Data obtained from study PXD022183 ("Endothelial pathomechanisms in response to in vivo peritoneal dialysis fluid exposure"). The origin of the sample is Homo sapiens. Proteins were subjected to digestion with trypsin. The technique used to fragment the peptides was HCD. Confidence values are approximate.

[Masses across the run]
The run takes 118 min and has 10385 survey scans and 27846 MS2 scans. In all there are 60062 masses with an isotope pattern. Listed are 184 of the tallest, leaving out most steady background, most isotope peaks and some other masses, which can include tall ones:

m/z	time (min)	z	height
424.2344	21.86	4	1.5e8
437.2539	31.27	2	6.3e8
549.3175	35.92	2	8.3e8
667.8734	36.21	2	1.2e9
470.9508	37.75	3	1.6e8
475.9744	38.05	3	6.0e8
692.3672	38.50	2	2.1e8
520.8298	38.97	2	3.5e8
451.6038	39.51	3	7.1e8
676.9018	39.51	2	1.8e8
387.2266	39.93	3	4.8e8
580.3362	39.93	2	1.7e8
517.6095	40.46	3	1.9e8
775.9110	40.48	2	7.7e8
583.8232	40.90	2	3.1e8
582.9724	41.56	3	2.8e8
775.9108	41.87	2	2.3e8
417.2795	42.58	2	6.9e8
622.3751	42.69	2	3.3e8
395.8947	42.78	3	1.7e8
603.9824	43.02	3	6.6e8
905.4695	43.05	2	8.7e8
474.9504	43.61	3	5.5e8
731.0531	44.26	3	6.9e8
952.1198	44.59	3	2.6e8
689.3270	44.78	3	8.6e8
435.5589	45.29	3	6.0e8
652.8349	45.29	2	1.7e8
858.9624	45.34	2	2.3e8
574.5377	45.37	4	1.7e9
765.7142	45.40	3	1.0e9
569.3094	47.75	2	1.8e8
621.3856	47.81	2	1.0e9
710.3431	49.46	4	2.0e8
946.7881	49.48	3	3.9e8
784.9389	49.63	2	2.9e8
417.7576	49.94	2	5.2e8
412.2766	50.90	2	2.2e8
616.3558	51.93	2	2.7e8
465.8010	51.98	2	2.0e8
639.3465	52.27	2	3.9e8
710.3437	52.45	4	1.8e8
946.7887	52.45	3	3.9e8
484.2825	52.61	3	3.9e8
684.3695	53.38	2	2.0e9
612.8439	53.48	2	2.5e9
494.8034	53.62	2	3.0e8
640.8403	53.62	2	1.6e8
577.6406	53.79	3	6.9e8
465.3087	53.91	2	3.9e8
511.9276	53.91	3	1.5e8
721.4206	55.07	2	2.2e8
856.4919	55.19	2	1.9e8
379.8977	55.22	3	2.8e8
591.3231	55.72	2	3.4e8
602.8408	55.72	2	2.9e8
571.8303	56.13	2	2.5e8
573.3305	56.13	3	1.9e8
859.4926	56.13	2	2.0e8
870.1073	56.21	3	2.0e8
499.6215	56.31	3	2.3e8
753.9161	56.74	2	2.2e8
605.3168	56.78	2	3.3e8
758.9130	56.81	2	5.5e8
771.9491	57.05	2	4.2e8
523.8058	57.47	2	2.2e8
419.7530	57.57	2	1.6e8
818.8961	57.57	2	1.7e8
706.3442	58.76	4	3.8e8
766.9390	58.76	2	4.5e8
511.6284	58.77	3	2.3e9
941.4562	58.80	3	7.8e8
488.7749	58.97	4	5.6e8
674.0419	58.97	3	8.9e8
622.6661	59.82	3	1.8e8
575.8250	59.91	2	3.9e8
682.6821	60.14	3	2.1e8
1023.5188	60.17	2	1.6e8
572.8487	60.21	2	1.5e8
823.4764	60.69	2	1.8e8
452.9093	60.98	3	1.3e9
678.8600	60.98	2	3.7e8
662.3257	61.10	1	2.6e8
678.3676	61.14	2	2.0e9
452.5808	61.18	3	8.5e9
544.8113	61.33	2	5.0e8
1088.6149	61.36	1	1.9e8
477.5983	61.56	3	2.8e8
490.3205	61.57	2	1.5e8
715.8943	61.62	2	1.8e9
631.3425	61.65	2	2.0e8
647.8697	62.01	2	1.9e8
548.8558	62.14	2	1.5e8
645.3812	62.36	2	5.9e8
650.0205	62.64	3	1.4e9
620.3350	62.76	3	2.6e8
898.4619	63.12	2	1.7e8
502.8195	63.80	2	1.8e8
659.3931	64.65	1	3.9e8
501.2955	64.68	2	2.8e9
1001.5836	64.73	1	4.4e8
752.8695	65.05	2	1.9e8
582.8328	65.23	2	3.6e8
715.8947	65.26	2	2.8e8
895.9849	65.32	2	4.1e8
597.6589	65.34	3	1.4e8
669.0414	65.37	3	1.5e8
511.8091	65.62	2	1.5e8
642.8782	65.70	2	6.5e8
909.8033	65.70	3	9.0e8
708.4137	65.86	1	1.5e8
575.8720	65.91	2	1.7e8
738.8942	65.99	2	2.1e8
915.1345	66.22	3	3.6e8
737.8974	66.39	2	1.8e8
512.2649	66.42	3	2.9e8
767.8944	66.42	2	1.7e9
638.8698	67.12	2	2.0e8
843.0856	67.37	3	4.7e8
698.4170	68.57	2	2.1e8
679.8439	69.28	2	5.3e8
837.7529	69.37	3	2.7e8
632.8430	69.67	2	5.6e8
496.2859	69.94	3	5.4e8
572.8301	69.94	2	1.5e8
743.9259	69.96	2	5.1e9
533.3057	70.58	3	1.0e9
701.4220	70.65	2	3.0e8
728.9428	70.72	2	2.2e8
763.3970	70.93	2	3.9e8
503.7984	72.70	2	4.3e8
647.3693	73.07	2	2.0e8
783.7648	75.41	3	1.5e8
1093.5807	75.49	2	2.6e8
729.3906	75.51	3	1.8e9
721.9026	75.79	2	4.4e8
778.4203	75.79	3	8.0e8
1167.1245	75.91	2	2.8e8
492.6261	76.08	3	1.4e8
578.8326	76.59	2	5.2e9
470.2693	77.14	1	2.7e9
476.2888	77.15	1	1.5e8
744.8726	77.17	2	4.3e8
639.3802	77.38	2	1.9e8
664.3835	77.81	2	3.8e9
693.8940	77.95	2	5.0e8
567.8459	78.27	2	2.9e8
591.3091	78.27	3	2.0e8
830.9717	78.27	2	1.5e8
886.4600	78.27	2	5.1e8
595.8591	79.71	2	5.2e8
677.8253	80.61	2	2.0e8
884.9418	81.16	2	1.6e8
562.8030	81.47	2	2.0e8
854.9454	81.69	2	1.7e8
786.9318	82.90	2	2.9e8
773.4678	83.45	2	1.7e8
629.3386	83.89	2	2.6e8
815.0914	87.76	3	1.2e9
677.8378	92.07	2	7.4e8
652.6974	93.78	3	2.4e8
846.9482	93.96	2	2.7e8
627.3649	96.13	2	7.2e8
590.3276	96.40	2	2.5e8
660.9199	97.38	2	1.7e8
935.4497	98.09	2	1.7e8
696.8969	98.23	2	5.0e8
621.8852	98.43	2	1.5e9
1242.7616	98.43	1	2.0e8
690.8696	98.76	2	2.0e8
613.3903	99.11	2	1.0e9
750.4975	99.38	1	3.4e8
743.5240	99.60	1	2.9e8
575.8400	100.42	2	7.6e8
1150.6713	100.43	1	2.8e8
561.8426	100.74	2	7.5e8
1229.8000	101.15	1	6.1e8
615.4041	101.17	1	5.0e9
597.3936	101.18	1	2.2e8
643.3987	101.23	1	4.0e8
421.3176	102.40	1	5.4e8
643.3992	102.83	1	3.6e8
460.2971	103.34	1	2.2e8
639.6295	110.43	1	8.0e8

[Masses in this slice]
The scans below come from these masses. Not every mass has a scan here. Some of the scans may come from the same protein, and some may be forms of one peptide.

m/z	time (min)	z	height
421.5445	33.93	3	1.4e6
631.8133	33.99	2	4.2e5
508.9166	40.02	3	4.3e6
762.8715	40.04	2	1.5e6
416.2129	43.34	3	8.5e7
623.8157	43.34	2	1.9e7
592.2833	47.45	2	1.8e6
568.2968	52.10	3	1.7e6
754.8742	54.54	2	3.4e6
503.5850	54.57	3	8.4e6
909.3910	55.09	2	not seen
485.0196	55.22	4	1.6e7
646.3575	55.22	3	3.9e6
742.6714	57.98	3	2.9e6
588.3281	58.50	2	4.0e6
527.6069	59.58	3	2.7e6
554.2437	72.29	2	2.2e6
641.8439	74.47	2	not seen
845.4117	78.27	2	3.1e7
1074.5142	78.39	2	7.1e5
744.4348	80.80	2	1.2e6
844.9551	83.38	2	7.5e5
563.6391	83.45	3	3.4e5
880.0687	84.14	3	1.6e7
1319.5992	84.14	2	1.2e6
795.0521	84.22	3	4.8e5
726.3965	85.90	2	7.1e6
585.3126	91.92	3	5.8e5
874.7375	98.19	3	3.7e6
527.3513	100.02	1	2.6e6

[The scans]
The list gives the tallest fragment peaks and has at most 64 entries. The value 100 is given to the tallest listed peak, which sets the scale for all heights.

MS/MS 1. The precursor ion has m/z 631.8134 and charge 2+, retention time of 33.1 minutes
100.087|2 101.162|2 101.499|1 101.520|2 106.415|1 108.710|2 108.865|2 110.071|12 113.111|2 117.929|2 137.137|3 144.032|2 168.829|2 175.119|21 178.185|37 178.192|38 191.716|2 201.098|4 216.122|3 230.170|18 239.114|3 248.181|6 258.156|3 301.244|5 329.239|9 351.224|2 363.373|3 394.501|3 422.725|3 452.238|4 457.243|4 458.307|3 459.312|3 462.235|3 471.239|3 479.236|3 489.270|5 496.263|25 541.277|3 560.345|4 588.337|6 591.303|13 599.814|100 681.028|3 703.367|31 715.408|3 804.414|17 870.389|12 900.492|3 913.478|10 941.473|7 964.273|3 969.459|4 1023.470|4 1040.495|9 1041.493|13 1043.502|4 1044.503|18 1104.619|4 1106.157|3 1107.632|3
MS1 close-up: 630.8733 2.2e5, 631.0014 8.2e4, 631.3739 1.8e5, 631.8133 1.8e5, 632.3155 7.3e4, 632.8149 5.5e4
Likeliest peptide: [TMT6plex]-VC[Carbamidomethyl]VDTHM[Oxidation]R
Assignment confidence: high, 99%
Assignments: imm. H (110.071), y1 (175.119), tag ion (230.170), y2-CH4SO (258.156), a1 (301.244), b1 (329.239), b6-H2O(2+) (462.235), b6(2+) (471.239), b2 (489.270), y4-CH4SO (496.263), a3 (560.345), b3 (588.337), precursor-CH4SO(2+) (599.814), b4 (703.367), b5 (804.414), y7-CH4SO (870.389), a6 (913.478), b6 (941.473)

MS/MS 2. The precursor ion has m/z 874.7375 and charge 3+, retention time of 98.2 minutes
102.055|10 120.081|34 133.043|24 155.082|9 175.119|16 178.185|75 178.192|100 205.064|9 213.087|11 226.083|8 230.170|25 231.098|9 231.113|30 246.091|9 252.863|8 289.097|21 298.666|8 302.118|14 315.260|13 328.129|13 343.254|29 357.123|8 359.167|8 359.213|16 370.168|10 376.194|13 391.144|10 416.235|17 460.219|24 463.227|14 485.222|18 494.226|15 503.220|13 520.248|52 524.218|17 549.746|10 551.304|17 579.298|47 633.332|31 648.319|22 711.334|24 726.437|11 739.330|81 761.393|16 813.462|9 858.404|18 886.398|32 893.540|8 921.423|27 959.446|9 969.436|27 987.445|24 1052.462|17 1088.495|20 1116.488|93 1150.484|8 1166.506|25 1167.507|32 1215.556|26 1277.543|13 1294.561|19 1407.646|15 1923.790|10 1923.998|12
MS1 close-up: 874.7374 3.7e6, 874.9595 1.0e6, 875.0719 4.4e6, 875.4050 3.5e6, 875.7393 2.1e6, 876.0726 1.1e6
Likeliest peptide: [TMT6plex]-EGYC[Carbamidomethyl]FTEVLQNMC[Carbamidomethyl]QIGSSNR
Assignment confidence: high, 99%
Assignments: imm. E (102.055), imm. F (120.081), imm. C(cam) (133.043), y1 (175.119), internal TE-H2O (213.087), tag ion (230.170), internal TE (231.098), internal NM (246.091), internal C[Carbamidomethyl]Q (289.097), y3-NH3 (359.167), b1 (359.213), y3 (376.194), b2 (416.235), y4 (463.227), y5-NH3 (503.220), y5 (520.248), a3 (551.304), b3 (579.298), y6 (633.332), a4 (711.334), b4 (739.330), y7 (761.393), a5 (858.404), b5 (886.398), y8 (921.423), a6 (959.446), b6-H2O (969.436), b6 (987.445), y9 (1052.462), a7 (1088.495), b7 (1116.488), y10 (1166.506), y10 M+1 (1167.507), b8 (1215.556), y11-NH3 (1277.543), y11 (1294.561), y12 (1407.646)

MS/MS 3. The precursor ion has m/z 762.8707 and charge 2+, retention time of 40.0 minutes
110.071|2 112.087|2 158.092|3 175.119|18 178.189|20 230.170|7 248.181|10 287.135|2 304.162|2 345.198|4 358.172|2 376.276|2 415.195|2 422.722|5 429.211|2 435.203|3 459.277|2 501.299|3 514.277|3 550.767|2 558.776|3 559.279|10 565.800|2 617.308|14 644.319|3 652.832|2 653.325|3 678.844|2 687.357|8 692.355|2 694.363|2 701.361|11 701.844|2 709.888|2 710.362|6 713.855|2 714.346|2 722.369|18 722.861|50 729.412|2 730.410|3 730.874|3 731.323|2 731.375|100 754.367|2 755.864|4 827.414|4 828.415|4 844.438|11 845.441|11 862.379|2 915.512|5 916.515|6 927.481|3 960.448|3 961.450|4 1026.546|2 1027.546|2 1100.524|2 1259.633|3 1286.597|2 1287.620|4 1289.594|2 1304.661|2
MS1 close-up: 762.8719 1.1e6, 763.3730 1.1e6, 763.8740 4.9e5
Likeliest peptide: [TMT6plex]-DRVEDVM[Oxidation]MER
Assignment confidence: fairly high, 85%
Close rivals: something else, very low, 15%
Assignments: imm. R-NH3 (112.087), y1-NH3 (158.092), y1 (175.119), tag ion (230.170), y2-NH3 (287.135), y2 (304.162), b1 (345.198), b5(2+) (422.722), y3 (435.203), b2 (501.299), y5-CH4SO (617.308), b4 (729.412), precursor-CH4SO(2+) (730.874), b5-NH3 (827.414), b5 (844.438), b5 M+1 (845.441), y8-CH4SO (960.448), b7-CH4SO (1026.546), b7-CH4SO M+1 (1027.546)

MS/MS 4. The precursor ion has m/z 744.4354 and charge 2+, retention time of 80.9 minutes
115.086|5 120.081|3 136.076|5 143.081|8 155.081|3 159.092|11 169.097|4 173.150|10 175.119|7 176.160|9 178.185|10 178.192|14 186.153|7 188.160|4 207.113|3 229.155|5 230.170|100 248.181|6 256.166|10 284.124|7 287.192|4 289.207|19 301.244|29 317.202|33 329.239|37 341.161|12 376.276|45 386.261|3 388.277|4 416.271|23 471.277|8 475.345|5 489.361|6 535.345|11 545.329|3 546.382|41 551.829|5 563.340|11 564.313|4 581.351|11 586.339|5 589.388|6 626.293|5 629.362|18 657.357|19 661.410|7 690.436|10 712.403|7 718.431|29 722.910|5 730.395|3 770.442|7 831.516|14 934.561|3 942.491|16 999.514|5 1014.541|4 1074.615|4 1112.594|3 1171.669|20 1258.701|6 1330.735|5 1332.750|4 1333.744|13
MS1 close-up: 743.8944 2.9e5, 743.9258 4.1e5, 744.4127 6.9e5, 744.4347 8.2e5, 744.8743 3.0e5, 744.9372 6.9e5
Likeliest peptide: [TMT6plex]-SPGWIGDGIK[TMT6plex]
Assignment confidence: high, 99%
Assignments: imm. W (159.092), tag ion (230.170), a1 (289.207), b1 (317.202), internal PGW (341.161), y1 (376.276), a2 (386.261), b3 (471.277), y2 (489.361), y3 (546.382), y9(2+) (586.339), internal PGWIGD (626.293), a4 (629.362), b4 (657.357), y4 (661.410), y5 (718.431), b5 (770.442), y6 (831.516), b7 (942.491), b8 (999.514), y8 (1074.615), b9 (1112.594), y9 (1171.669)

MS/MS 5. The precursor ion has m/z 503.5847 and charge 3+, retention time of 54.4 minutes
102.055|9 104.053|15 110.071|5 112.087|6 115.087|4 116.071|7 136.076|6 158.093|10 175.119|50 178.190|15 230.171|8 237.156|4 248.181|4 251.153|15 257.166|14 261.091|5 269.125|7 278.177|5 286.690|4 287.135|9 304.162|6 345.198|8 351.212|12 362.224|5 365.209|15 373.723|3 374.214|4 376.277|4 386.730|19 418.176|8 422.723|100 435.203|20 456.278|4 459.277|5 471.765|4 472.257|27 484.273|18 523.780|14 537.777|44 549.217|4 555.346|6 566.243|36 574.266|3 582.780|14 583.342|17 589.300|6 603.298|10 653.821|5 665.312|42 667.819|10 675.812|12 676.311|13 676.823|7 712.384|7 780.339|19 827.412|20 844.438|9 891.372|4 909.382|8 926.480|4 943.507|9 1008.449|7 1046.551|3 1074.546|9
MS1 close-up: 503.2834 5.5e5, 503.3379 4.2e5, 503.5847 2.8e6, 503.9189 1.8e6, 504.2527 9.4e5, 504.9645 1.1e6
Compared with scan 3, the neutral mass is about 15.99 Da lighter. Shared peaks include scan 3's b1, b5, b5(2+), y1, y2 and y3.
Likeliest peptide: [TMT6plex]-DRVEDVMMER
Assignment confidence: high, 99%
Assignments: imm. E (102.055), imm. M (104.053), imm. R-NH3 (112.087), y1-NH3 (158.093), y1 (175.119), tag ion (230.171), b2(2+) (251.153), internal ME (261.091), y2-NH3 (287.135), y2 (304.162), b1 (345.198), b4(2+) (365.209), y3-NH3 (418.176), b5(2+) (422.723), y3 (435.203), b6(2+) (472.257), b2-NH3 (484.273), b7(2+) (537.777), y4-NH3 (549.217), y4 (566.243), y9-NH3(2+) (574.266), y9(2+) (582.780), b3-NH3 (583.342), b8(2+) (603.298), y5 (665.312), b9(2+) (667.819), b4-NH3 (712.384), y6 (780.339), b5-NH3 (827.412), b5 (844.438), y7-H2O (891.372), y7 (909.382), b6-NH3 (926.480), b6 (943.507), y8 (1008.449), a7 (1046.551), b7 (1074.546)

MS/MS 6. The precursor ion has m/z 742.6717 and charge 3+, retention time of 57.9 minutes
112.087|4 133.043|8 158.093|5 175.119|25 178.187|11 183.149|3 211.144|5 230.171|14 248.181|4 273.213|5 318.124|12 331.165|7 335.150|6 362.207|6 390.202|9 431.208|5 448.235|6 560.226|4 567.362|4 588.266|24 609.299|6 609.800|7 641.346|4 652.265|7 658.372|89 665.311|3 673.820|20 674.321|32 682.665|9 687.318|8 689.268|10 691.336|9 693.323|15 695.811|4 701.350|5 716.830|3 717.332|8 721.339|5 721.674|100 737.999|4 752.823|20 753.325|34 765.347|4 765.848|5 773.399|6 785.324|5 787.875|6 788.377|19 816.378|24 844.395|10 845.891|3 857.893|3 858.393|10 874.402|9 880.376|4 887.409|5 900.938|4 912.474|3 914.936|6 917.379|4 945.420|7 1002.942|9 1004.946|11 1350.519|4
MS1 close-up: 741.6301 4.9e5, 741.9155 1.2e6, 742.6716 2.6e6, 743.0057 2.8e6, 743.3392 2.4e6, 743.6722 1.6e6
Likeliest peptide: [TMT6plex]-C[Carbamidomethyl]M[Oxidation]DIDEC[Carbamidomethyl]QRDPLLC[Carbamidomethyl]R
Assignment confidence: high, 99%
Assignments: imm. R-NH3 (112.087), imm. C(cam) (133.043), y1-NH3 (158.093), y1 (175.119), tag ion (230.171), y2-NH3 (318.124), y2 (335.150), a1 (362.207), b1 (390.202), y3-NH3 (431.208), y3 (448.235), internal C[Carbamidomethyl]QRD (560.226), b3-CH4SO (588.266), y9(2+) (609.299), y9(2+) M+1 (609.800), y5-NH3 (641.346), b3 (652.265), y5 (658.372), y10-NH3(2+) (665.311), y10(2+) (673.820), y10(2+) M+1 (674.321), b4-CH4SO (701.350), precursor-CH4SO(3+) (721.339), b4 (765.347), y6 (773.399), y12(2+) (787.875), b5-CH4SO (816.378), b5 (880.376), y7-NH3 (912.474), b6-CH4SO (945.420)

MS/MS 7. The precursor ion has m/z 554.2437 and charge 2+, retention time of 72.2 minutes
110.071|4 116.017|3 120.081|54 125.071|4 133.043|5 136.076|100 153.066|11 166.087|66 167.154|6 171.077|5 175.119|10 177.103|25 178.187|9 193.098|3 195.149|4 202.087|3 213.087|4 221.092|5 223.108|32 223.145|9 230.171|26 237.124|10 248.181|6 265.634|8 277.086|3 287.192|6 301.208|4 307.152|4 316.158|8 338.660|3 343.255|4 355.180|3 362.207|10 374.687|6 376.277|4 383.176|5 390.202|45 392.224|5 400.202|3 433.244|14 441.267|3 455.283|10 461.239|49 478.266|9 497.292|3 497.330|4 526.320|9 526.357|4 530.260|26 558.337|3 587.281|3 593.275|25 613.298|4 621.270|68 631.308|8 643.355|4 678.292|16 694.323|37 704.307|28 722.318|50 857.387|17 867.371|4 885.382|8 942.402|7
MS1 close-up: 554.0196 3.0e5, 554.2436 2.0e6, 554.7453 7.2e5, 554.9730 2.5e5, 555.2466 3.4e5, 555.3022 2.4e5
Likeliest peptide: [TMT6plex]-C[Carbamidomethyl]AC[Carbamidomethyl]TYGF
Assignment confidence: high, 98%
Assignments: imm. F (120.081), imm. C(cam) (133.043), imm. Y (136.076), y1 (166.087), internal YG-CO (193.098), internal YG (221.092), y2 (223.108), tag ion (230.171), a1 (362.207), b1 (390.202), a2 (433.244), b2 (461.239), a3 (593.275), b3 (621.270), a4 (694.323), b4-H2O (704.307), b4 (722.318), a5 (857.387), b5-H2O (867.371), b5 (885.382), b6 (942.402)

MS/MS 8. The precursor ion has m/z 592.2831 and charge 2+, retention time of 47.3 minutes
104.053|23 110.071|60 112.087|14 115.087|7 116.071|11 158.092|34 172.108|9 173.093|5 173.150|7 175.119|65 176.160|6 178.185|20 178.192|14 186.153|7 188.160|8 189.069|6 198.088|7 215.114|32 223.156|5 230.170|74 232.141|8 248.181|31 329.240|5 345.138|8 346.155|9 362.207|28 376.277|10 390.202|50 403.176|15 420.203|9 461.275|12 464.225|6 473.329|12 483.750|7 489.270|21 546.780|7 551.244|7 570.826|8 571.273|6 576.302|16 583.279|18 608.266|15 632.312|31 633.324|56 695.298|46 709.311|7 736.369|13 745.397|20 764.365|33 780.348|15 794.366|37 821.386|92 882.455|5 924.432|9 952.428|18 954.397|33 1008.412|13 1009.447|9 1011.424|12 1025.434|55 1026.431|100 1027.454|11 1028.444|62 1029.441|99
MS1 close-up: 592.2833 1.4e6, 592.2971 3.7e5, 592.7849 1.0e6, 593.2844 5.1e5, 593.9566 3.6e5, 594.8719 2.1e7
Likeliest peptide: [TMT6plex]-C[Carbamidomethyl]VSGMGMGR
Assignment confidence: high, 99%
Assignments: imm. M (104.053), imm. R-NH3 (112.087), y1-NH3 (158.092), y1 (175.119), internal GM (189.069), y2-NH3 (215.114), tag ion (230.170), y2 (232.141), y3-NH3 (346.155), a1 (362.207), b1 (390.202), y4-NH3 (403.176), y4 (420.203), a2 (461.275), b2 (489.270), y5 (551.244), b3 (576.302), precursor-H2O(2+) (583.279), y6 (608.266), b4 (633.324), y7 (695.298), a5 (736.369), b5 (764.365), y8 (794.366), b6 (821.386), a7 (924.432), b7 (952.428), b8 (1009.447)

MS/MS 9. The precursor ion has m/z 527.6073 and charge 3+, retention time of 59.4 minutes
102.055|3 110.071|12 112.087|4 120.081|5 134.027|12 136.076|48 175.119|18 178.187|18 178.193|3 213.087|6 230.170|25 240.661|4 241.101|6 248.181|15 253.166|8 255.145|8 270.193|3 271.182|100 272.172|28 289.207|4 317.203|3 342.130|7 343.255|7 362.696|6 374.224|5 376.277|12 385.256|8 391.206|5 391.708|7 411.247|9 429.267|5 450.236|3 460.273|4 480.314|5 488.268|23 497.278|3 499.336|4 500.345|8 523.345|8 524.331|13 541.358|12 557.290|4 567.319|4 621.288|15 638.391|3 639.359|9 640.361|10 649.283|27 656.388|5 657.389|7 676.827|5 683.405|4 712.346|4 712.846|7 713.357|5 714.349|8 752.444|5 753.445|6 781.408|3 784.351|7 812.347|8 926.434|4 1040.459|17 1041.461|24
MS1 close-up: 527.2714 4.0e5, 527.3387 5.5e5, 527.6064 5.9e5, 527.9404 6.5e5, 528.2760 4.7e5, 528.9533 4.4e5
Likeliest peptide: [TMT6plex]-SGN[Deamidated]C[Carbamidomethyl]YLDIRPR
Assignment confidence: fairly high, 90%
Assignments: imm. R-NH3 (112.087), imm. Y (136.076), y1 (175.119), tag ion (230.170), y2-NH3 (255.145), internal IR (270.193), y4(2+) (271.182), y2 (272.172), a1 (289.207), b1 (317.203), b2 (374.224), y3-NH3 (411.247), y4-H2O (523.345), y4-NH3 (524.331), y4 (541.358), a4 (621.288), y5-NH3 (639.359), b4 (649.283), y5 (656.388), y6-NH3 (752.444), a5 (784.351), b5 (812.347), b7 (1040.459)

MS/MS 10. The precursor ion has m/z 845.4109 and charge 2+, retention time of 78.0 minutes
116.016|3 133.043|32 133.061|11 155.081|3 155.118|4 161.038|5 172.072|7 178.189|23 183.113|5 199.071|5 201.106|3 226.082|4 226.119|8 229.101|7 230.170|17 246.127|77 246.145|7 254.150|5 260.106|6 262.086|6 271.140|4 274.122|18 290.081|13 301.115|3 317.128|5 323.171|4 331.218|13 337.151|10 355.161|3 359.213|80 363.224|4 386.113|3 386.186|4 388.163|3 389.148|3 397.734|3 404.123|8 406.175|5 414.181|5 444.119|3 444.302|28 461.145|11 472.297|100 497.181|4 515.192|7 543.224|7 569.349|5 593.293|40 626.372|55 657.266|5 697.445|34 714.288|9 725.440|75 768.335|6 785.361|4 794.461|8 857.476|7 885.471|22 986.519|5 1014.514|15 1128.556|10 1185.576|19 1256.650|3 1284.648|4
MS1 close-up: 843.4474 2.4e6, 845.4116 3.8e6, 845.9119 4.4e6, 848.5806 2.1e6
Likeliest peptide: [TMT6plex]-EIPGVC[Carbamidomethyl]ENGVC[Carbamidomethyl]IN
Assignment confidence: high, 99%
Assignments: imm. C(cam) (133.043), y1 (133.061), internal PG (155.081), internal NG (172.072), tag ion (230.170), internal C[Carbamidomethyl]I-CO (246.127), y2 (246.145), internal PGV (254.150), internal VC[Carbamidomethyl] (260.106), internal C[Carbamidomethyl]E-CO (262.086), internal NGV (271.140), internal C[Carbamidomethyl]I (274.122), internal C[Carbamidomethyl]E (290.081), internal ENG (301.115), internal GVC[Carbamidomethyl] (317.128), a1 (331.218), b1 (359.213), internal C[Carbamidomethyl]EN-H2O (386.113), y3-H2O (388.163), y3-NH3 (389.148), internal C[Carbamidomethyl]EN (404.123), y3 (406.175), internal PGVC[Carbamidomethyl] (414.181), a2 (444.302), internal C[Carbamidomethyl]ENG (461.145), b2 (472.297), internal PGVC[Carbamidomethyl]E (543.224), b3 (569.349), b4 (626.372), internal PGVC[Carbamidomethyl]EN (657.266), a5 (697.445), b5 (725.440), a6 (857.476), b6 (885.471), a7 (986.519), b7 (1014.514), b8 (1128.556), b9 (1185.576), a10 (1256.650), b10 (1284.648)

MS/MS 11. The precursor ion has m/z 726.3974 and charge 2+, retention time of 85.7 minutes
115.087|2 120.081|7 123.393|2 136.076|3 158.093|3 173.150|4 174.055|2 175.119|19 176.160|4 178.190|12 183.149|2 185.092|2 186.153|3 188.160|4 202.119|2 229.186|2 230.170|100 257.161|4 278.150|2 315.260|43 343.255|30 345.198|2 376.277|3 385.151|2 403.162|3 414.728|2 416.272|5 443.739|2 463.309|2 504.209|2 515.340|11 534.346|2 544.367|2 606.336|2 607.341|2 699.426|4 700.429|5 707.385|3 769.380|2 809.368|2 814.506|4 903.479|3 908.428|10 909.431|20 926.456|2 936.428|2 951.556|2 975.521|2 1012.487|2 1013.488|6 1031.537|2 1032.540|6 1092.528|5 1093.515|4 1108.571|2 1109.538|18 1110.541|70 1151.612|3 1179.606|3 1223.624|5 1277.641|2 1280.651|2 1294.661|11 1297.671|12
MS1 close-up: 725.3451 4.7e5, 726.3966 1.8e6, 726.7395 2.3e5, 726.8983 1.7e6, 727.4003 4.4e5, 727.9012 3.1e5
Likeliest peptide: [TMT6plex]-IPSW[Dioxidation]TGAGFVR
Assignment confidence: fairly high, 90%
Assignments: imm. F (120.081), y1-NH3 (158.093), y1 (175.119), tag ion (230.170), y2-NH3 (257.161), a1 (315.260), b1 (343.255), internal PSW[Dioxidation]-H2O (385.151), internal PSW[Dioxidation] (403.162), internal PSW[Dioxidation]T (504.209), y6 (606.336), y7 (707.385), b6 (903.479), y8-NH3 (908.428), y9 (1012.487), b8 (1031.537), y10 (1109.538)

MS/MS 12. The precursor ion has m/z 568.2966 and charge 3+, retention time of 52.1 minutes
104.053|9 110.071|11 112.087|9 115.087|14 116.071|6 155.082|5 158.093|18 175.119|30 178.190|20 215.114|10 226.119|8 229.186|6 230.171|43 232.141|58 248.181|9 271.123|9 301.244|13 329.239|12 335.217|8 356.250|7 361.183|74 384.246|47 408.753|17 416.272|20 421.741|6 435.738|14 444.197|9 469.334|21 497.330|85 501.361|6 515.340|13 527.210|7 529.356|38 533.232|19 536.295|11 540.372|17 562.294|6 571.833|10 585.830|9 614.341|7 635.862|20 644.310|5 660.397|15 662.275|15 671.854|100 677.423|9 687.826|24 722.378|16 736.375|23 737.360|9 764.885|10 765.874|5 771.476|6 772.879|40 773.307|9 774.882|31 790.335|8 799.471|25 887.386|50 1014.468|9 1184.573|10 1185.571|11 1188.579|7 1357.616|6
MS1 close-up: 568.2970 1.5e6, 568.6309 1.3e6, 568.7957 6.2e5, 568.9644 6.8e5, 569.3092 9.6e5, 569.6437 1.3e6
Likeliest peptide: [TMT6plex]-VSLMRPQEGDEGR
Assignment confidence: high, 99%
Assignments: imm. M (104.053), imm. R-NH3 (112.087), y1-NH3 (158.093), y1 (175.119), y2-NH3 (215.114), internal PQ (226.119), tag ion (230.171), y2 (232.141), a1 (301.244), b1 (329.239), y3 (361.183), b5(2+) (408.753), b2 (416.272), y8(2+) (444.197), a3 (501.361), internal PQEGD (527.210), b3 (529.356), y5 (533.232), precursor-H2O(3+) (562.294), b8(2+) (585.830), b9(2+) (614.341), y11(2+) (644.310), b4 (660.397), y6 (662.275), b10(2+) (671.854), y12(2+) (687.826), b11(2+) (736.375), b12(2+) (764.885), y7-NH3 (773.307), y7 (790.335), b5-NH3 (799.471), y8 (887.386), y12-NH3 (1357.616)

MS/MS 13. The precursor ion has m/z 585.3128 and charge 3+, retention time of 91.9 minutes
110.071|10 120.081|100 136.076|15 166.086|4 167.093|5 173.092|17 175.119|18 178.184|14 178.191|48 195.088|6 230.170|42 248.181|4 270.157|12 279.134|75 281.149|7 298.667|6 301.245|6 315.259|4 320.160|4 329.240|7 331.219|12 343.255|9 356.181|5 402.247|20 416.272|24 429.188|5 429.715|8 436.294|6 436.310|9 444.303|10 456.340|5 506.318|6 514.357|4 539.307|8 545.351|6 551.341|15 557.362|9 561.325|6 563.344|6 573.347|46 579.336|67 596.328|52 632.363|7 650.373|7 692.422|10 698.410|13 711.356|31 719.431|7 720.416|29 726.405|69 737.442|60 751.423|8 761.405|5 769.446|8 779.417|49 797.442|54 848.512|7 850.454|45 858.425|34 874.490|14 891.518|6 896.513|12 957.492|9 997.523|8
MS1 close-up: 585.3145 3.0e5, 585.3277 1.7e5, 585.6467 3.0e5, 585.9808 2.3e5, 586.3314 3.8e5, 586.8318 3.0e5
Likeliest peptide: [TMT6plex]-VSYFAVFDGHGGIR
Assignment confidence: high, 99%
Assignments: imm. H (110.071), imm. F (120.081), imm. Y (136.076), internal GH-CO (167.093), y1 (175.119), internal GH (195.088), tag ion (230.170), y5(2+) (270.157), y6(2+) (298.667), a1 (301.245), b1 (329.240), y7(2+) (356.181), y4 (402.247), b2 (416.272), y8(2+) (429.715), y5 (539.307), a3 (551.341), b3-H2O (561.325), b3 (579.336), y6 (596.328), a4 (698.410), y7 (711.356), b4 (726.405), a5 (769.446), b5 (797.442), y8 (858.425), b6 (896.513), y9 (957.492)

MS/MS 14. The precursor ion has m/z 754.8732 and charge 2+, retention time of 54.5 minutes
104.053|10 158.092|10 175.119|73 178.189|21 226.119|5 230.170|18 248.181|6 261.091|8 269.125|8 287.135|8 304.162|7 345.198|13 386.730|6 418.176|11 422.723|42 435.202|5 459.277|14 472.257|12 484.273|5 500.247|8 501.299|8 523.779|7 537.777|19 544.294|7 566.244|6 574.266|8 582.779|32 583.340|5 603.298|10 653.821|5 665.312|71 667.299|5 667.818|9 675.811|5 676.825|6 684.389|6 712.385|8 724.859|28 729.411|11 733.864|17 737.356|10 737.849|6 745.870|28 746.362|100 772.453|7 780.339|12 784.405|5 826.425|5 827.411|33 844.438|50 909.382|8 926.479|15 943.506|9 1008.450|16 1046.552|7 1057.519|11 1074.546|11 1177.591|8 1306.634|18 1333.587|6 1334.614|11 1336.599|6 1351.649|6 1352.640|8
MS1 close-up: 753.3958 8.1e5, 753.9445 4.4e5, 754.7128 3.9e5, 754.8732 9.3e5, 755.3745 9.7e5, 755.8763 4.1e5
Same neutral mass as scan 5, at another charge and at about the same time. The peaks in common include scan 5's y2, y3, y4, y5, y6, y7, y8 and y9(2+).
Likeliest peptide: [TMT6plex]-DRVEDVMMER
Assignment confidence: high, 99%
Assignments: imm. M (104.053), y1-NH3 (158.092), y1 (175.119), tag ion (230.170), internal ME (261.091), y2-NH3 (287.135), y2 (304.162), b1 (345.198), y3-NH3 (418.176), b5(2+) (422.723), y3 (435.202), b6(2+) (472.257), b2-NH3 (484.273), internal RVED (500.247), b2 (501.299), b7(2+) (537.777), y4 (566.244), y9-NH3(2+) (574.266), y9(2+) (582.779), b3-NH3 (583.340), b8(2+) (603.298), y5 (665.312), b9(2+) (667.818), b4-NH3 (712.385), b4 (729.411), precursor-H2O(2+) (745.870), precursor-NH3(2+) (746.362), y6 (780.339), b5-H2O (826.425), b5-NH3 (827.411), b5 (844.438), y7 (909.382), b6-NH3 (926.479), b6 (943.506), y8 (1008.450), a7 (1046.552), b7-NH3 (1057.519), b7 (1074.546)

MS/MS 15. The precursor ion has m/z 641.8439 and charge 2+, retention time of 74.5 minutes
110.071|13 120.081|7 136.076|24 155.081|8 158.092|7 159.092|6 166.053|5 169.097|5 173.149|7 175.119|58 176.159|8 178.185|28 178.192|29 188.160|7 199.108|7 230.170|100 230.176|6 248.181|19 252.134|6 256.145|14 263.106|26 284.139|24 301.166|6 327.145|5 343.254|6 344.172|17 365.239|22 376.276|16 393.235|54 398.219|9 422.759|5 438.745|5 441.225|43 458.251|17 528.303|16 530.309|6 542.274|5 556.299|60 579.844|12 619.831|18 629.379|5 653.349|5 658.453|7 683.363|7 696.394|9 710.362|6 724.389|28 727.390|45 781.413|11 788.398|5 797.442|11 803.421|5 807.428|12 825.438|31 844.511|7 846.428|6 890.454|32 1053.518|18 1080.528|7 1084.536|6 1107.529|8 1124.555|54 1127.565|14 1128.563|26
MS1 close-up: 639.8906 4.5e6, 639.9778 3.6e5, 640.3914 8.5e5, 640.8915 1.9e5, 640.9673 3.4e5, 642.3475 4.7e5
Likeliest peptide: [TMT6plex]-YYPATPWR
Assignment confidence: high, 99%
Assignments: imm. Y (136.076), y1-NH3 (158.092), imm. W (159.092), internal PA (169.097), y1 (175.119), internal TP (199.108), tag ion (230.170), internal PW-CO (256.145), internal PW (284.139), y2-NH3 (344.172), a1 (365.239), b1 (393.235), y3-NH3 (441.225), y3 (458.251), a2 (528.303), y4-NH3 (542.274), b2 (556.299), b3 (653.349), a4 (696.394), y6-NH3 (710.362), b4 (724.389), y6 (727.390), a5 (797.442), b5-H2O (807.428), b5 (825.438), y7 (890.454)

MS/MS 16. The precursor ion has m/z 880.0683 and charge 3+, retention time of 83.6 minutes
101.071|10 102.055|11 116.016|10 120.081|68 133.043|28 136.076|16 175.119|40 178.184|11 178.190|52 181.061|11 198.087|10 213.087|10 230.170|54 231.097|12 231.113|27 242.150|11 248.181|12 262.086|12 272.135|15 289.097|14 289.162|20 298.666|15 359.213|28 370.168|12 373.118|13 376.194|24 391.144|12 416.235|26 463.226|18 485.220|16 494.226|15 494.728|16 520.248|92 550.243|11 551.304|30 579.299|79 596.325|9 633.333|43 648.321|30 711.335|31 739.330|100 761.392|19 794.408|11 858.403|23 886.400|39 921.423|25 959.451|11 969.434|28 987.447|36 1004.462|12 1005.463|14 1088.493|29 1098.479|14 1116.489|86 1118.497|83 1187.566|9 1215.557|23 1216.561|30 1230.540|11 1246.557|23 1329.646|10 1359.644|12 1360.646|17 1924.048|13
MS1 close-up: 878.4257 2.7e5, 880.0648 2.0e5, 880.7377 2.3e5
Compared with scan 2, the neutral mass is about 15.99 Da heavier. Shared peaks include that scan's b8, y1, y3, y4, y5, y6, y7 and y8.
Likeliest peptide: [TMT6plex]-EGYC[Carbamidomethyl]FTEVLQNM[Oxidation]C[Carbamidomethyl]QIGSSNR
Assignment confidence: high, 99%
Assignments: imm. Q (101.071), imm. E (102.055), imm. F (120.081), imm. C(cam) (133.043), imm. Y (136.076), y1 (175.119), internal TE-H2O (213.087), tag ion (230.170), internal TE (231.097), internal LQ (242.150), internal NM[Oxidation] (262.086), y2-NH3 (272.135), internal C[Carbamidomethyl]Q (289.097), y2 (289.162), b1 (359.213), y3 (376.194), b2 (416.235), y4 (463.226), y5 (520.248), a3 (551.304), b3 (579.299), y6 (633.333), a4 (711.335), b4 (739.330), y7 (761.392), a5 (858.403), b5 (886.400), y8 (921.423), a6 (959.451), b6-H2O (969.434), b6 (987.447), y9-CH4SO (1004.462), y9-CH4SO M+1 (1005.463), a7 (1088.493), b7-H2O (1098.479), b7 (1116.489), y10-CH4SO (1118.497), a8 (1187.566), b8 (1215.557), b8 M+1 (1216.561), y11-CH4SO (1246.557), y12-CH4SO (1359.644), y12-CH4SO M+1 (1360.646)

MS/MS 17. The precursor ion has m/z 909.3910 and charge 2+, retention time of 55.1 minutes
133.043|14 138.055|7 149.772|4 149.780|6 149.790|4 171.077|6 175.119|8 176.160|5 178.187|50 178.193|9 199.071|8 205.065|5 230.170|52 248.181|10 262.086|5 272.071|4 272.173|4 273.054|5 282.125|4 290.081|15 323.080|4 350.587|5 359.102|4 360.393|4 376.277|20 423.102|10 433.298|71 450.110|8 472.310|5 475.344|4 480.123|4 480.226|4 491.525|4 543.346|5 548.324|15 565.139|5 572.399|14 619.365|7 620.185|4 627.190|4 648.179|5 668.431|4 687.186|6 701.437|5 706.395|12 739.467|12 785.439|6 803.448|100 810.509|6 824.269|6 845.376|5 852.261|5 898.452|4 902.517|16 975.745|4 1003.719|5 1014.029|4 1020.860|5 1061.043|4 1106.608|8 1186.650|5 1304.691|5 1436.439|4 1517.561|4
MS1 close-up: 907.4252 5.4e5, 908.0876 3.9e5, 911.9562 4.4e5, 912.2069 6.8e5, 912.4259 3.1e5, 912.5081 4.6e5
Likeliest peptide: C[Carbamidomethyl]EC[Carbamidomethyl]DM[Oxidation]GFVPSADGK[TMT6plex]
Assignment confidence: high, 99%
Assignments: a1 (133.043), internal M[Oxidation]G (205.065), tag ion (230.170), a2 (262.086), b2-H2O (272.071), b2 (290.081), y1 (376.277), internal C[Carbamidomethyl]DM[Oxidation] (423.102), y2 (433.298), b3 (450.110), internal C[Carbamidomethyl]DM[Oxidation]G (480.123), y3 (548.324), b4 (565.139), y4 (619.365), b5-CH4SO (648.179), y5 (706.395), y6-H2O (785.439), y6 (803.448), y7 (902.517), y9 (1106.608)

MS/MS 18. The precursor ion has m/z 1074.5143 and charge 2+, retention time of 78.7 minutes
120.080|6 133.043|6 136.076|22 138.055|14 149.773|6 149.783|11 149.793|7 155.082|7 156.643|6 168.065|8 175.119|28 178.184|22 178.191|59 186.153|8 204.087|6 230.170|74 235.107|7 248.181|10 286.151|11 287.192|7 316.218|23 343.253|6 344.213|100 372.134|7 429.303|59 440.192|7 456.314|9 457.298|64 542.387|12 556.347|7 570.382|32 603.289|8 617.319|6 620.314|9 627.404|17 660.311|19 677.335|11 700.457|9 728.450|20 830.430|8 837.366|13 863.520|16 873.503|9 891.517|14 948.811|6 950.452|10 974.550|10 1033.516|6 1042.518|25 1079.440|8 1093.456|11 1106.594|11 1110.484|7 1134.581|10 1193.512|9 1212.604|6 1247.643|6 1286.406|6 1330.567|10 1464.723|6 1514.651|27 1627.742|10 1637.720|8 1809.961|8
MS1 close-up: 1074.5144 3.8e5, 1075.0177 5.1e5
Likeliest peptide: [TMT6plex]-NLIGTYM[Oxidation]C[Carbamidomethyl]IC[Carbamidomethyl]GPGYQR
Assignment confidence: high, 99%
Assignments: imm. C(cam) (133.043), imm. Y (136.076), internal GP (155.082), y1 (175.119), tag ion (230.170), y2-NH3 (286.151), a1 (316.218), b1 (344.213), internal C[Carbamidomethyl]GPG (372.134), a2 (429.303), b2 (457.298), a3 (542.387), b3 (570.382), y5-NH3 (603.289), y5 (620.314), b4 (627.404), y6-NH3 (660.311), y6 (677.335), a5 (700.457), b5 (728.450), y7 (837.366), a6 (863.520), b6-H2O (873.503), b6 (891.517), y8 (950.452), b7-CH4SO (974.550), precursor-CH4SO(2+) (1042.518), y9-NH3 (1093.456), y9 (1110.484), b8-CH4SO (1134.581), y10-CH4SO (1193.512), b11-CH4SO (1464.723), y13-CH4SO (1514.651), y14-CH4SO (1627.742)

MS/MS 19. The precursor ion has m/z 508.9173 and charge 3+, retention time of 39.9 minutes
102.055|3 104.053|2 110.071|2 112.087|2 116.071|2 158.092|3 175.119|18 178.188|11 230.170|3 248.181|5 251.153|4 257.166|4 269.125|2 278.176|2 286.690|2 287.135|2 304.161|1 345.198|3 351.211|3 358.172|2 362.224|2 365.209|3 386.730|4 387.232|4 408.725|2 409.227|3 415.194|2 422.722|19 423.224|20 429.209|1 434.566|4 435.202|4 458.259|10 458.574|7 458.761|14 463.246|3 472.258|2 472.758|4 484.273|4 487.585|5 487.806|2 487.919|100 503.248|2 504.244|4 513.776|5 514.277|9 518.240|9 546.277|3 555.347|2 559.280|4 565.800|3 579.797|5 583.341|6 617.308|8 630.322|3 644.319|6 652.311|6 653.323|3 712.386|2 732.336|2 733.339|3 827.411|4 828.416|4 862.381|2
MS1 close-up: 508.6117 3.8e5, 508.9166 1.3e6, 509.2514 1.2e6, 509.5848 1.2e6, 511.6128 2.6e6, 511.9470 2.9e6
Same neutral mass as scan 3, at another charge and at about the same time. Recurring here: that scan's b1, b5(2+), y1, y2 and y3.
Likeliest peptide: [TMT6plex]-DRVEDVM[Oxidation]MER
Assignment confidence: fairly high, 95%
Assignments: imm. E (102.055), imm. M (104.053), imm. R-NH3 (112.087), y1-NH3 (158.092), y1 (175.119), tag ion (230.170), b2(2+) (251.153), y2-NH3 (287.135), y2 (304.161), b1 (345.198), b4(2+) (365.209), b5(2+) (422.722), b5(2+) M+1 (423.224), y3 (435.202), b6-H2O(2+) (463.246), b6(2+) (472.258), b2-NH3 (484.273), precursor-CH4SO(3+) (487.585), y4-CH4SO (518.240), b3-NH3 (583.341), y5-CH4SO (617.308), b4-NH3 (712.386), y6-CH4SO (732.336), b5-NH3 (827.411), b5-NH3 M+1 (828.416)

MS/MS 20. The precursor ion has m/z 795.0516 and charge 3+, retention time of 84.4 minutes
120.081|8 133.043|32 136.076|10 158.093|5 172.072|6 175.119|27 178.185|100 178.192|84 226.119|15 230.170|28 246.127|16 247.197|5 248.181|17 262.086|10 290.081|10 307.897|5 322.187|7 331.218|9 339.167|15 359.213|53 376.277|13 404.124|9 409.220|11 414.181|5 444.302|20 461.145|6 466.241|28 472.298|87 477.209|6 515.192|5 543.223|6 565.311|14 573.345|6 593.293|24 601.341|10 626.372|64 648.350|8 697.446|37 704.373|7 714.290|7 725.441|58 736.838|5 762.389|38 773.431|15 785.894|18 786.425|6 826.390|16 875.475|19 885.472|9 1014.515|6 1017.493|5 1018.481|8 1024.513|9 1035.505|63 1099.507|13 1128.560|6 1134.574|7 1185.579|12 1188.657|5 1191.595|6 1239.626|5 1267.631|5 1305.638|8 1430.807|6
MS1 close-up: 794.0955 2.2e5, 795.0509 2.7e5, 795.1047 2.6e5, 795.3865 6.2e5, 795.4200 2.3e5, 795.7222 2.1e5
Compared with scan 10, this peptide measures about 693.33 Da heavier. Shared peaks include that scan's b1, b2, b4, b5, b6, b7, b8 and b9. Moved by the same mass: scan 10's y1 to 826.390 (y7 here), y3 to 1099.507 (y9 here).
Likeliest peptide: [TMT6plex]-EIPGVC[Carbamidomethyl]ENGVC[Carbamidomethyl]INM[Oxidation]VGSFR
Assignment confidence: high, 99%
Assignments: imm. F (120.081), imm. C(cam) (133.043), y1-NH3 (158.093), y1 (175.119), tag ion (230.170), y2 (322.187), a1 (331.218), b1 (359.213), internal C[Carbamidomethyl]EN (404.124), y3 (409.220), internal PGVC[Carbamidomethyl] (414.181), a2 (444.302), internal C[Carbamidomethyl]ENG (461.145), y4 (466.241), b2 (472.298), internal PGVC[Carbamidomethyl]E (543.223), y5 (565.311), b4 (626.372), y6-CH4SO (648.350), a5 (697.446), b5 (725.441), y7-CH4SO (762.389), y7 (826.390), y8-CH4SO (875.475), b6 (885.472), b7 (1014.515), y9-CH4SO (1035.505), y9 (1099.507), b8 (1128.560), y10-CH4SO (1134.574), b9 (1185.579), y11-CH4SO (1191.595), b10-NH3 (1267.631), y12-CH4SO (1305.638)

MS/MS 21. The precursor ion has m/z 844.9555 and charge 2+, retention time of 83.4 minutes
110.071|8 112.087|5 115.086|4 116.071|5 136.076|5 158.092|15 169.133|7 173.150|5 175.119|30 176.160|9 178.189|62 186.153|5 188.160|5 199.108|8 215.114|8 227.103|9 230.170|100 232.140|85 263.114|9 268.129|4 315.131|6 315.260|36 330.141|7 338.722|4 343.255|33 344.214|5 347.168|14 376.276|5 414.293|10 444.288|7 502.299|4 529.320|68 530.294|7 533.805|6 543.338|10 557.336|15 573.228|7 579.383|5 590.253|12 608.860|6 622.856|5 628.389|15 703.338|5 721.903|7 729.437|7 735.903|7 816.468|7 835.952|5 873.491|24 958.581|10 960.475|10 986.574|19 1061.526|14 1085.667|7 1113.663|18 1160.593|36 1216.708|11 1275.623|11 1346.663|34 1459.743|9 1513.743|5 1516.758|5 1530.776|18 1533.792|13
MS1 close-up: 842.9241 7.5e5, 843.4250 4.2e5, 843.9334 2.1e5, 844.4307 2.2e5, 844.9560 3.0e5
Likeliest peptide: [TMT6plex]-IADVTSGLIGGEDGR
Assignment confidence: high, 99%
Assignments: imm. R-NH3 (112.087), y1-NH3 (158.092), y1 (175.119), y2-NH3 (215.114), tag ion (230.170), y2 (232.140), a1 (315.260), y3-NH3 (330.141), b1 (343.255), y3 (347.168), b2 (414.293), b3 (529.320), y6-NH3 (573.228), y6 (590.253), b4 (628.389), y7 (703.338), b5 (729.437), b6 (816.468), precursor-H2O(2+) (835.952), b7 (873.491), a8 (958.581), y10 (960.475), b8 (986.574), y11 (1061.526), y12 (1160.593), y13 (1275.623), y14 (1346.663)

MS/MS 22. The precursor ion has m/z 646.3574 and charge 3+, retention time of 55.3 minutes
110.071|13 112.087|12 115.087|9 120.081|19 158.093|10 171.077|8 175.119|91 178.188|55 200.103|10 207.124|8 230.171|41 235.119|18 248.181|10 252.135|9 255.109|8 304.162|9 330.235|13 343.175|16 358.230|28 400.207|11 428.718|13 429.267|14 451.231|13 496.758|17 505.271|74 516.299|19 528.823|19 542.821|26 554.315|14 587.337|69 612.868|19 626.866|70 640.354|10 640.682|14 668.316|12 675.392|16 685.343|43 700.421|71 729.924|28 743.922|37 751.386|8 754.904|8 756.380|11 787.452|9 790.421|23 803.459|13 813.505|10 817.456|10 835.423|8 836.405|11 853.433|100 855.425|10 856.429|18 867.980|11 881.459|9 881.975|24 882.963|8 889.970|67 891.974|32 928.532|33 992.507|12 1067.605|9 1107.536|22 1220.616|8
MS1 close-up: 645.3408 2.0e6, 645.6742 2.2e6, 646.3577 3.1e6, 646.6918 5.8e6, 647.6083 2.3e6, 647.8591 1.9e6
Likeliest peptide: [TMT6plex]-QASALIDRPAPHFER
Assignment confidence: high, 99%
Assignments: imm. H (110.071), imm. R-NH3 (112.087), imm. F (120.081), y1-NH3 (158.093), y1 (175.119), internal PH-CO (207.124), tag ion (230.171), internal PH (235.119), y2 (304.162), a1 (330.235), y5(2+) (343.175), b1 (358.230), b2 (429.267), y3 (451.231), y8-NH3(2+) (496.758), y8(2+) (505.271), b3 (516.299), b8(2+) (542.821), b4 (587.337), b10(2+) (626.866), precursor-H2O(3+) (640.354), precursor-NH3(3+) (640.682), y5-NH3 (668.316), b11(2+) (675.392), y5 (685.343), b5 (700.421), b12(2+) (743.922), y13(2+) (754.904), y6 (756.380), y14(2+) (790.421), b6 (813.505), b13(2+) (817.456), y7-H2O (835.423), y7-NH3 (836.405), y7 (853.433), b14(2+) (881.975), b7 (928.532), y8-NH3 (992.507), b8-NH3 (1067.605), y9-NH3 (1107.536), y10-NH3 (1220.616)

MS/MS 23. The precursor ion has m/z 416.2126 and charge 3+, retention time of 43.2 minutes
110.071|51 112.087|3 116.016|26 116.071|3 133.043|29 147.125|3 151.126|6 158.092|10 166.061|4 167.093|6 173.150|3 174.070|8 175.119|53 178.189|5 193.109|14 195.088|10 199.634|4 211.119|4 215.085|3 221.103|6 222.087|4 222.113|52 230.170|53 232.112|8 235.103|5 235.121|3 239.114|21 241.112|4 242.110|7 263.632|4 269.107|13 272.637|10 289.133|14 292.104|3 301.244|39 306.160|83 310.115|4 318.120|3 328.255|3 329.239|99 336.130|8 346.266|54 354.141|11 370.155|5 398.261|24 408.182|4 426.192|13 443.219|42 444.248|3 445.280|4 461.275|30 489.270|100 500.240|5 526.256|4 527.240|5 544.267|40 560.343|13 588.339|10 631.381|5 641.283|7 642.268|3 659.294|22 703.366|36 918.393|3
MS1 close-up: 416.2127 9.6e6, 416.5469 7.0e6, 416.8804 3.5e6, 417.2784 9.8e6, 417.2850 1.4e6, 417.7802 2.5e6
Compared with scan 1, this peptide measures about 16.00 Da lighter. Recurring here: scan 1's b1, b2, b3, b4 and y1.
Likeliest peptide: [TMT6plex]-VC[Carbamidomethyl]VDTHMR
Assignment confidence: high, 99%
Assignments: imm. H (110.071), imm. R-NH3 (112.087), imm. C(cam) (133.043), y1-NH3 (158.092), y1 (175.119), internal TH-CO (211.119), internal TH-H2O (221.103), y3(2+) (222.113), tag ion (230.170), internal TH (239.114), internal HM-CO (241.112), y4-H2O(2+) (263.632), internal HM (269.107), y4(2+) (272.637), y2-NH3 (289.133), a1 (301.244), y2 (306.160), b1 (329.239), internal DTH-H2O (336.130), internal DTH (354.141), internal THM (370.155), y3-NH3 (426.192), y3 (443.219), a2 (461.275), b2 (489.270), y4-H2O (526.256), y4-NH3 (527.240), y4 (544.267), a3 (560.343), b3 (588.339), y5-H2O (641.283), y5-NH3 (642.268), y5 (659.294), b4 (703.366), y7 (918.393)

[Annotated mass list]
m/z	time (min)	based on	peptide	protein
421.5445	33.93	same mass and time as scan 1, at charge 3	[TMT6plex]-VC[Carbamidomethyl]VDTHM[Oxidation]R	FBN1 (or a close relative)
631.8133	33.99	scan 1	[TMT6plex]-VC[Carbamidomethyl]VDTHM[Oxidation]R	FBN1 (or a close relative)
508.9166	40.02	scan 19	[TMT6plex]-DRVEDVM[Oxidation]MER	LAMB1
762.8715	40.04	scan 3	[TMT6plex]-DRVEDVM[Oxidation]MER	LAMB1
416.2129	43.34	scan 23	[TMT6plex]-VC[Carbamidomethyl]VDTHMR	FBN1 (or a close relative)
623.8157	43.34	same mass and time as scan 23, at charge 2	[TMT6plex]-VC[Carbamidomethyl]VDTHMR	FBN1 (or a close relative)
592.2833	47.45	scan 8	[TMT6plex]-C[Carbamidomethyl]VSGMGMGR	FBN1
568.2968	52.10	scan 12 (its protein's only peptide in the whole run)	[TMT6plex]-VSLMRPQEGDEGR	ANTXR2 (rests on one peptide)
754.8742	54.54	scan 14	[TMT6plex]-DRVEDVMMER	LAMB1
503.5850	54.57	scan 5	[TMT6plex]-DRVEDVMMER	LAMB1
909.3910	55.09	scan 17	C[Carbamidomethyl]EC[Carbamidomethyl]DM[Oxidation]GFVPSADGK[TMT6plex]	FBN1
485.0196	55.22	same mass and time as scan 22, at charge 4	[TMT6plex]-QASALIDRPAPHFER	EPB41
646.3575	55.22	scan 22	[TMT6plex]-QASALIDRPAPHFER	EPB41
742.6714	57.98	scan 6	[TMT6plex]-C[Carbamidomethyl]M[Oxidation]DIDEC[Carbamidomethyl]QRDPLLC[Carbamidomethyl]R	FBN1
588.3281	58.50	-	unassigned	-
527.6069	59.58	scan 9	[TMT6plex]-SGN[Deamidated]C[Carbamidomethyl]YLDIRPR	FBN1
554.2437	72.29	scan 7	[TMT6plex]-C[Carbamidomethyl]AC[Carbamidomethyl]TYGF	FBN1
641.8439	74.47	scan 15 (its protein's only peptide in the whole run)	[TMT6plex]-YYPATPWR	CACNA2D2 (rests on one peptide)
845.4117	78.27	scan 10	[TMT6plex]-EIPGVC[Carbamidomethyl]ENGVC[Carbamidomethyl]IN	FBN1
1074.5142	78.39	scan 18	[TMT6plex]-NLIGTYM[Oxidation]C[Carbamidomethyl]IC[Carbamidomethyl]GPGYQR	FBN1
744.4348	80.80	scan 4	[TMT6plex]-SPGWIGDGIK[TMT6plex]	FBN1
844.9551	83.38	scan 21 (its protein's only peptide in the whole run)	[TMT6plex]-IADVTSGLIGGEDGR	GPLD1 (rests on one peptide)
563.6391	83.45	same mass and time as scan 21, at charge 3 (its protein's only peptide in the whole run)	[TMT6plex]-IADVTSGLIGGEDGR	GPLD1 (rests on one peptide)
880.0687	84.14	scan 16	[TMT6plex]-EGYC[Carbamidomethyl]FTEVLQNM[Oxidation]C[Carbamidomethyl]QIGSSNR	FBN1
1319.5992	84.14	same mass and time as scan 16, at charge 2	[TMT6plex]-EGYC[Carbamidomethyl]FTEVLQNM[Oxidation]C[Carbamidomethyl]QIGSSNR	FBN1
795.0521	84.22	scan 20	[TMT6plex]-EIPGVC[Carbamidomethyl]ENGVC[Carbamidomethyl]INM[Oxidation]VGSFR	FBN1
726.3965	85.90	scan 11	[TMT6plex]-IPSW[Dioxidation]TGAGFVR	LAMB1
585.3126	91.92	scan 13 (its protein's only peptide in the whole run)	[TMT6plex]-VSYFAVFDGHGGIR	ILKAP (rests on one peptide)
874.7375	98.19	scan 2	[TMT6plex]-EGYC[Carbamidomethyl]FTEVLQNMC[Carbamidomethyl]QIGSSNR	FBN1
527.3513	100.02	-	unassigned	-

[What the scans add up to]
- Scans 1, 2, 4, 6, 7, 8, 9, 10, 16, 17, 18, 20 and 23: 11 peptides of Fibrillin-1 (FBN1, P35555). These scans cover residues 166-172, 651-658, 1111-1125, 1351-1360, 1429-1442, 1531-1541, 1772-1790, 2267-2282, 2336-2355 and 2686-2694 of its 2871 residues. 1 of the peptides could also come from a close relative.
- Scans 3, 5, 11, 14 and 19: 2 peptides of Laminin subunit beta-1 (LAMB1, P07942). These scans cover residues 580-590 and 1354-1363 of its 1786 residues.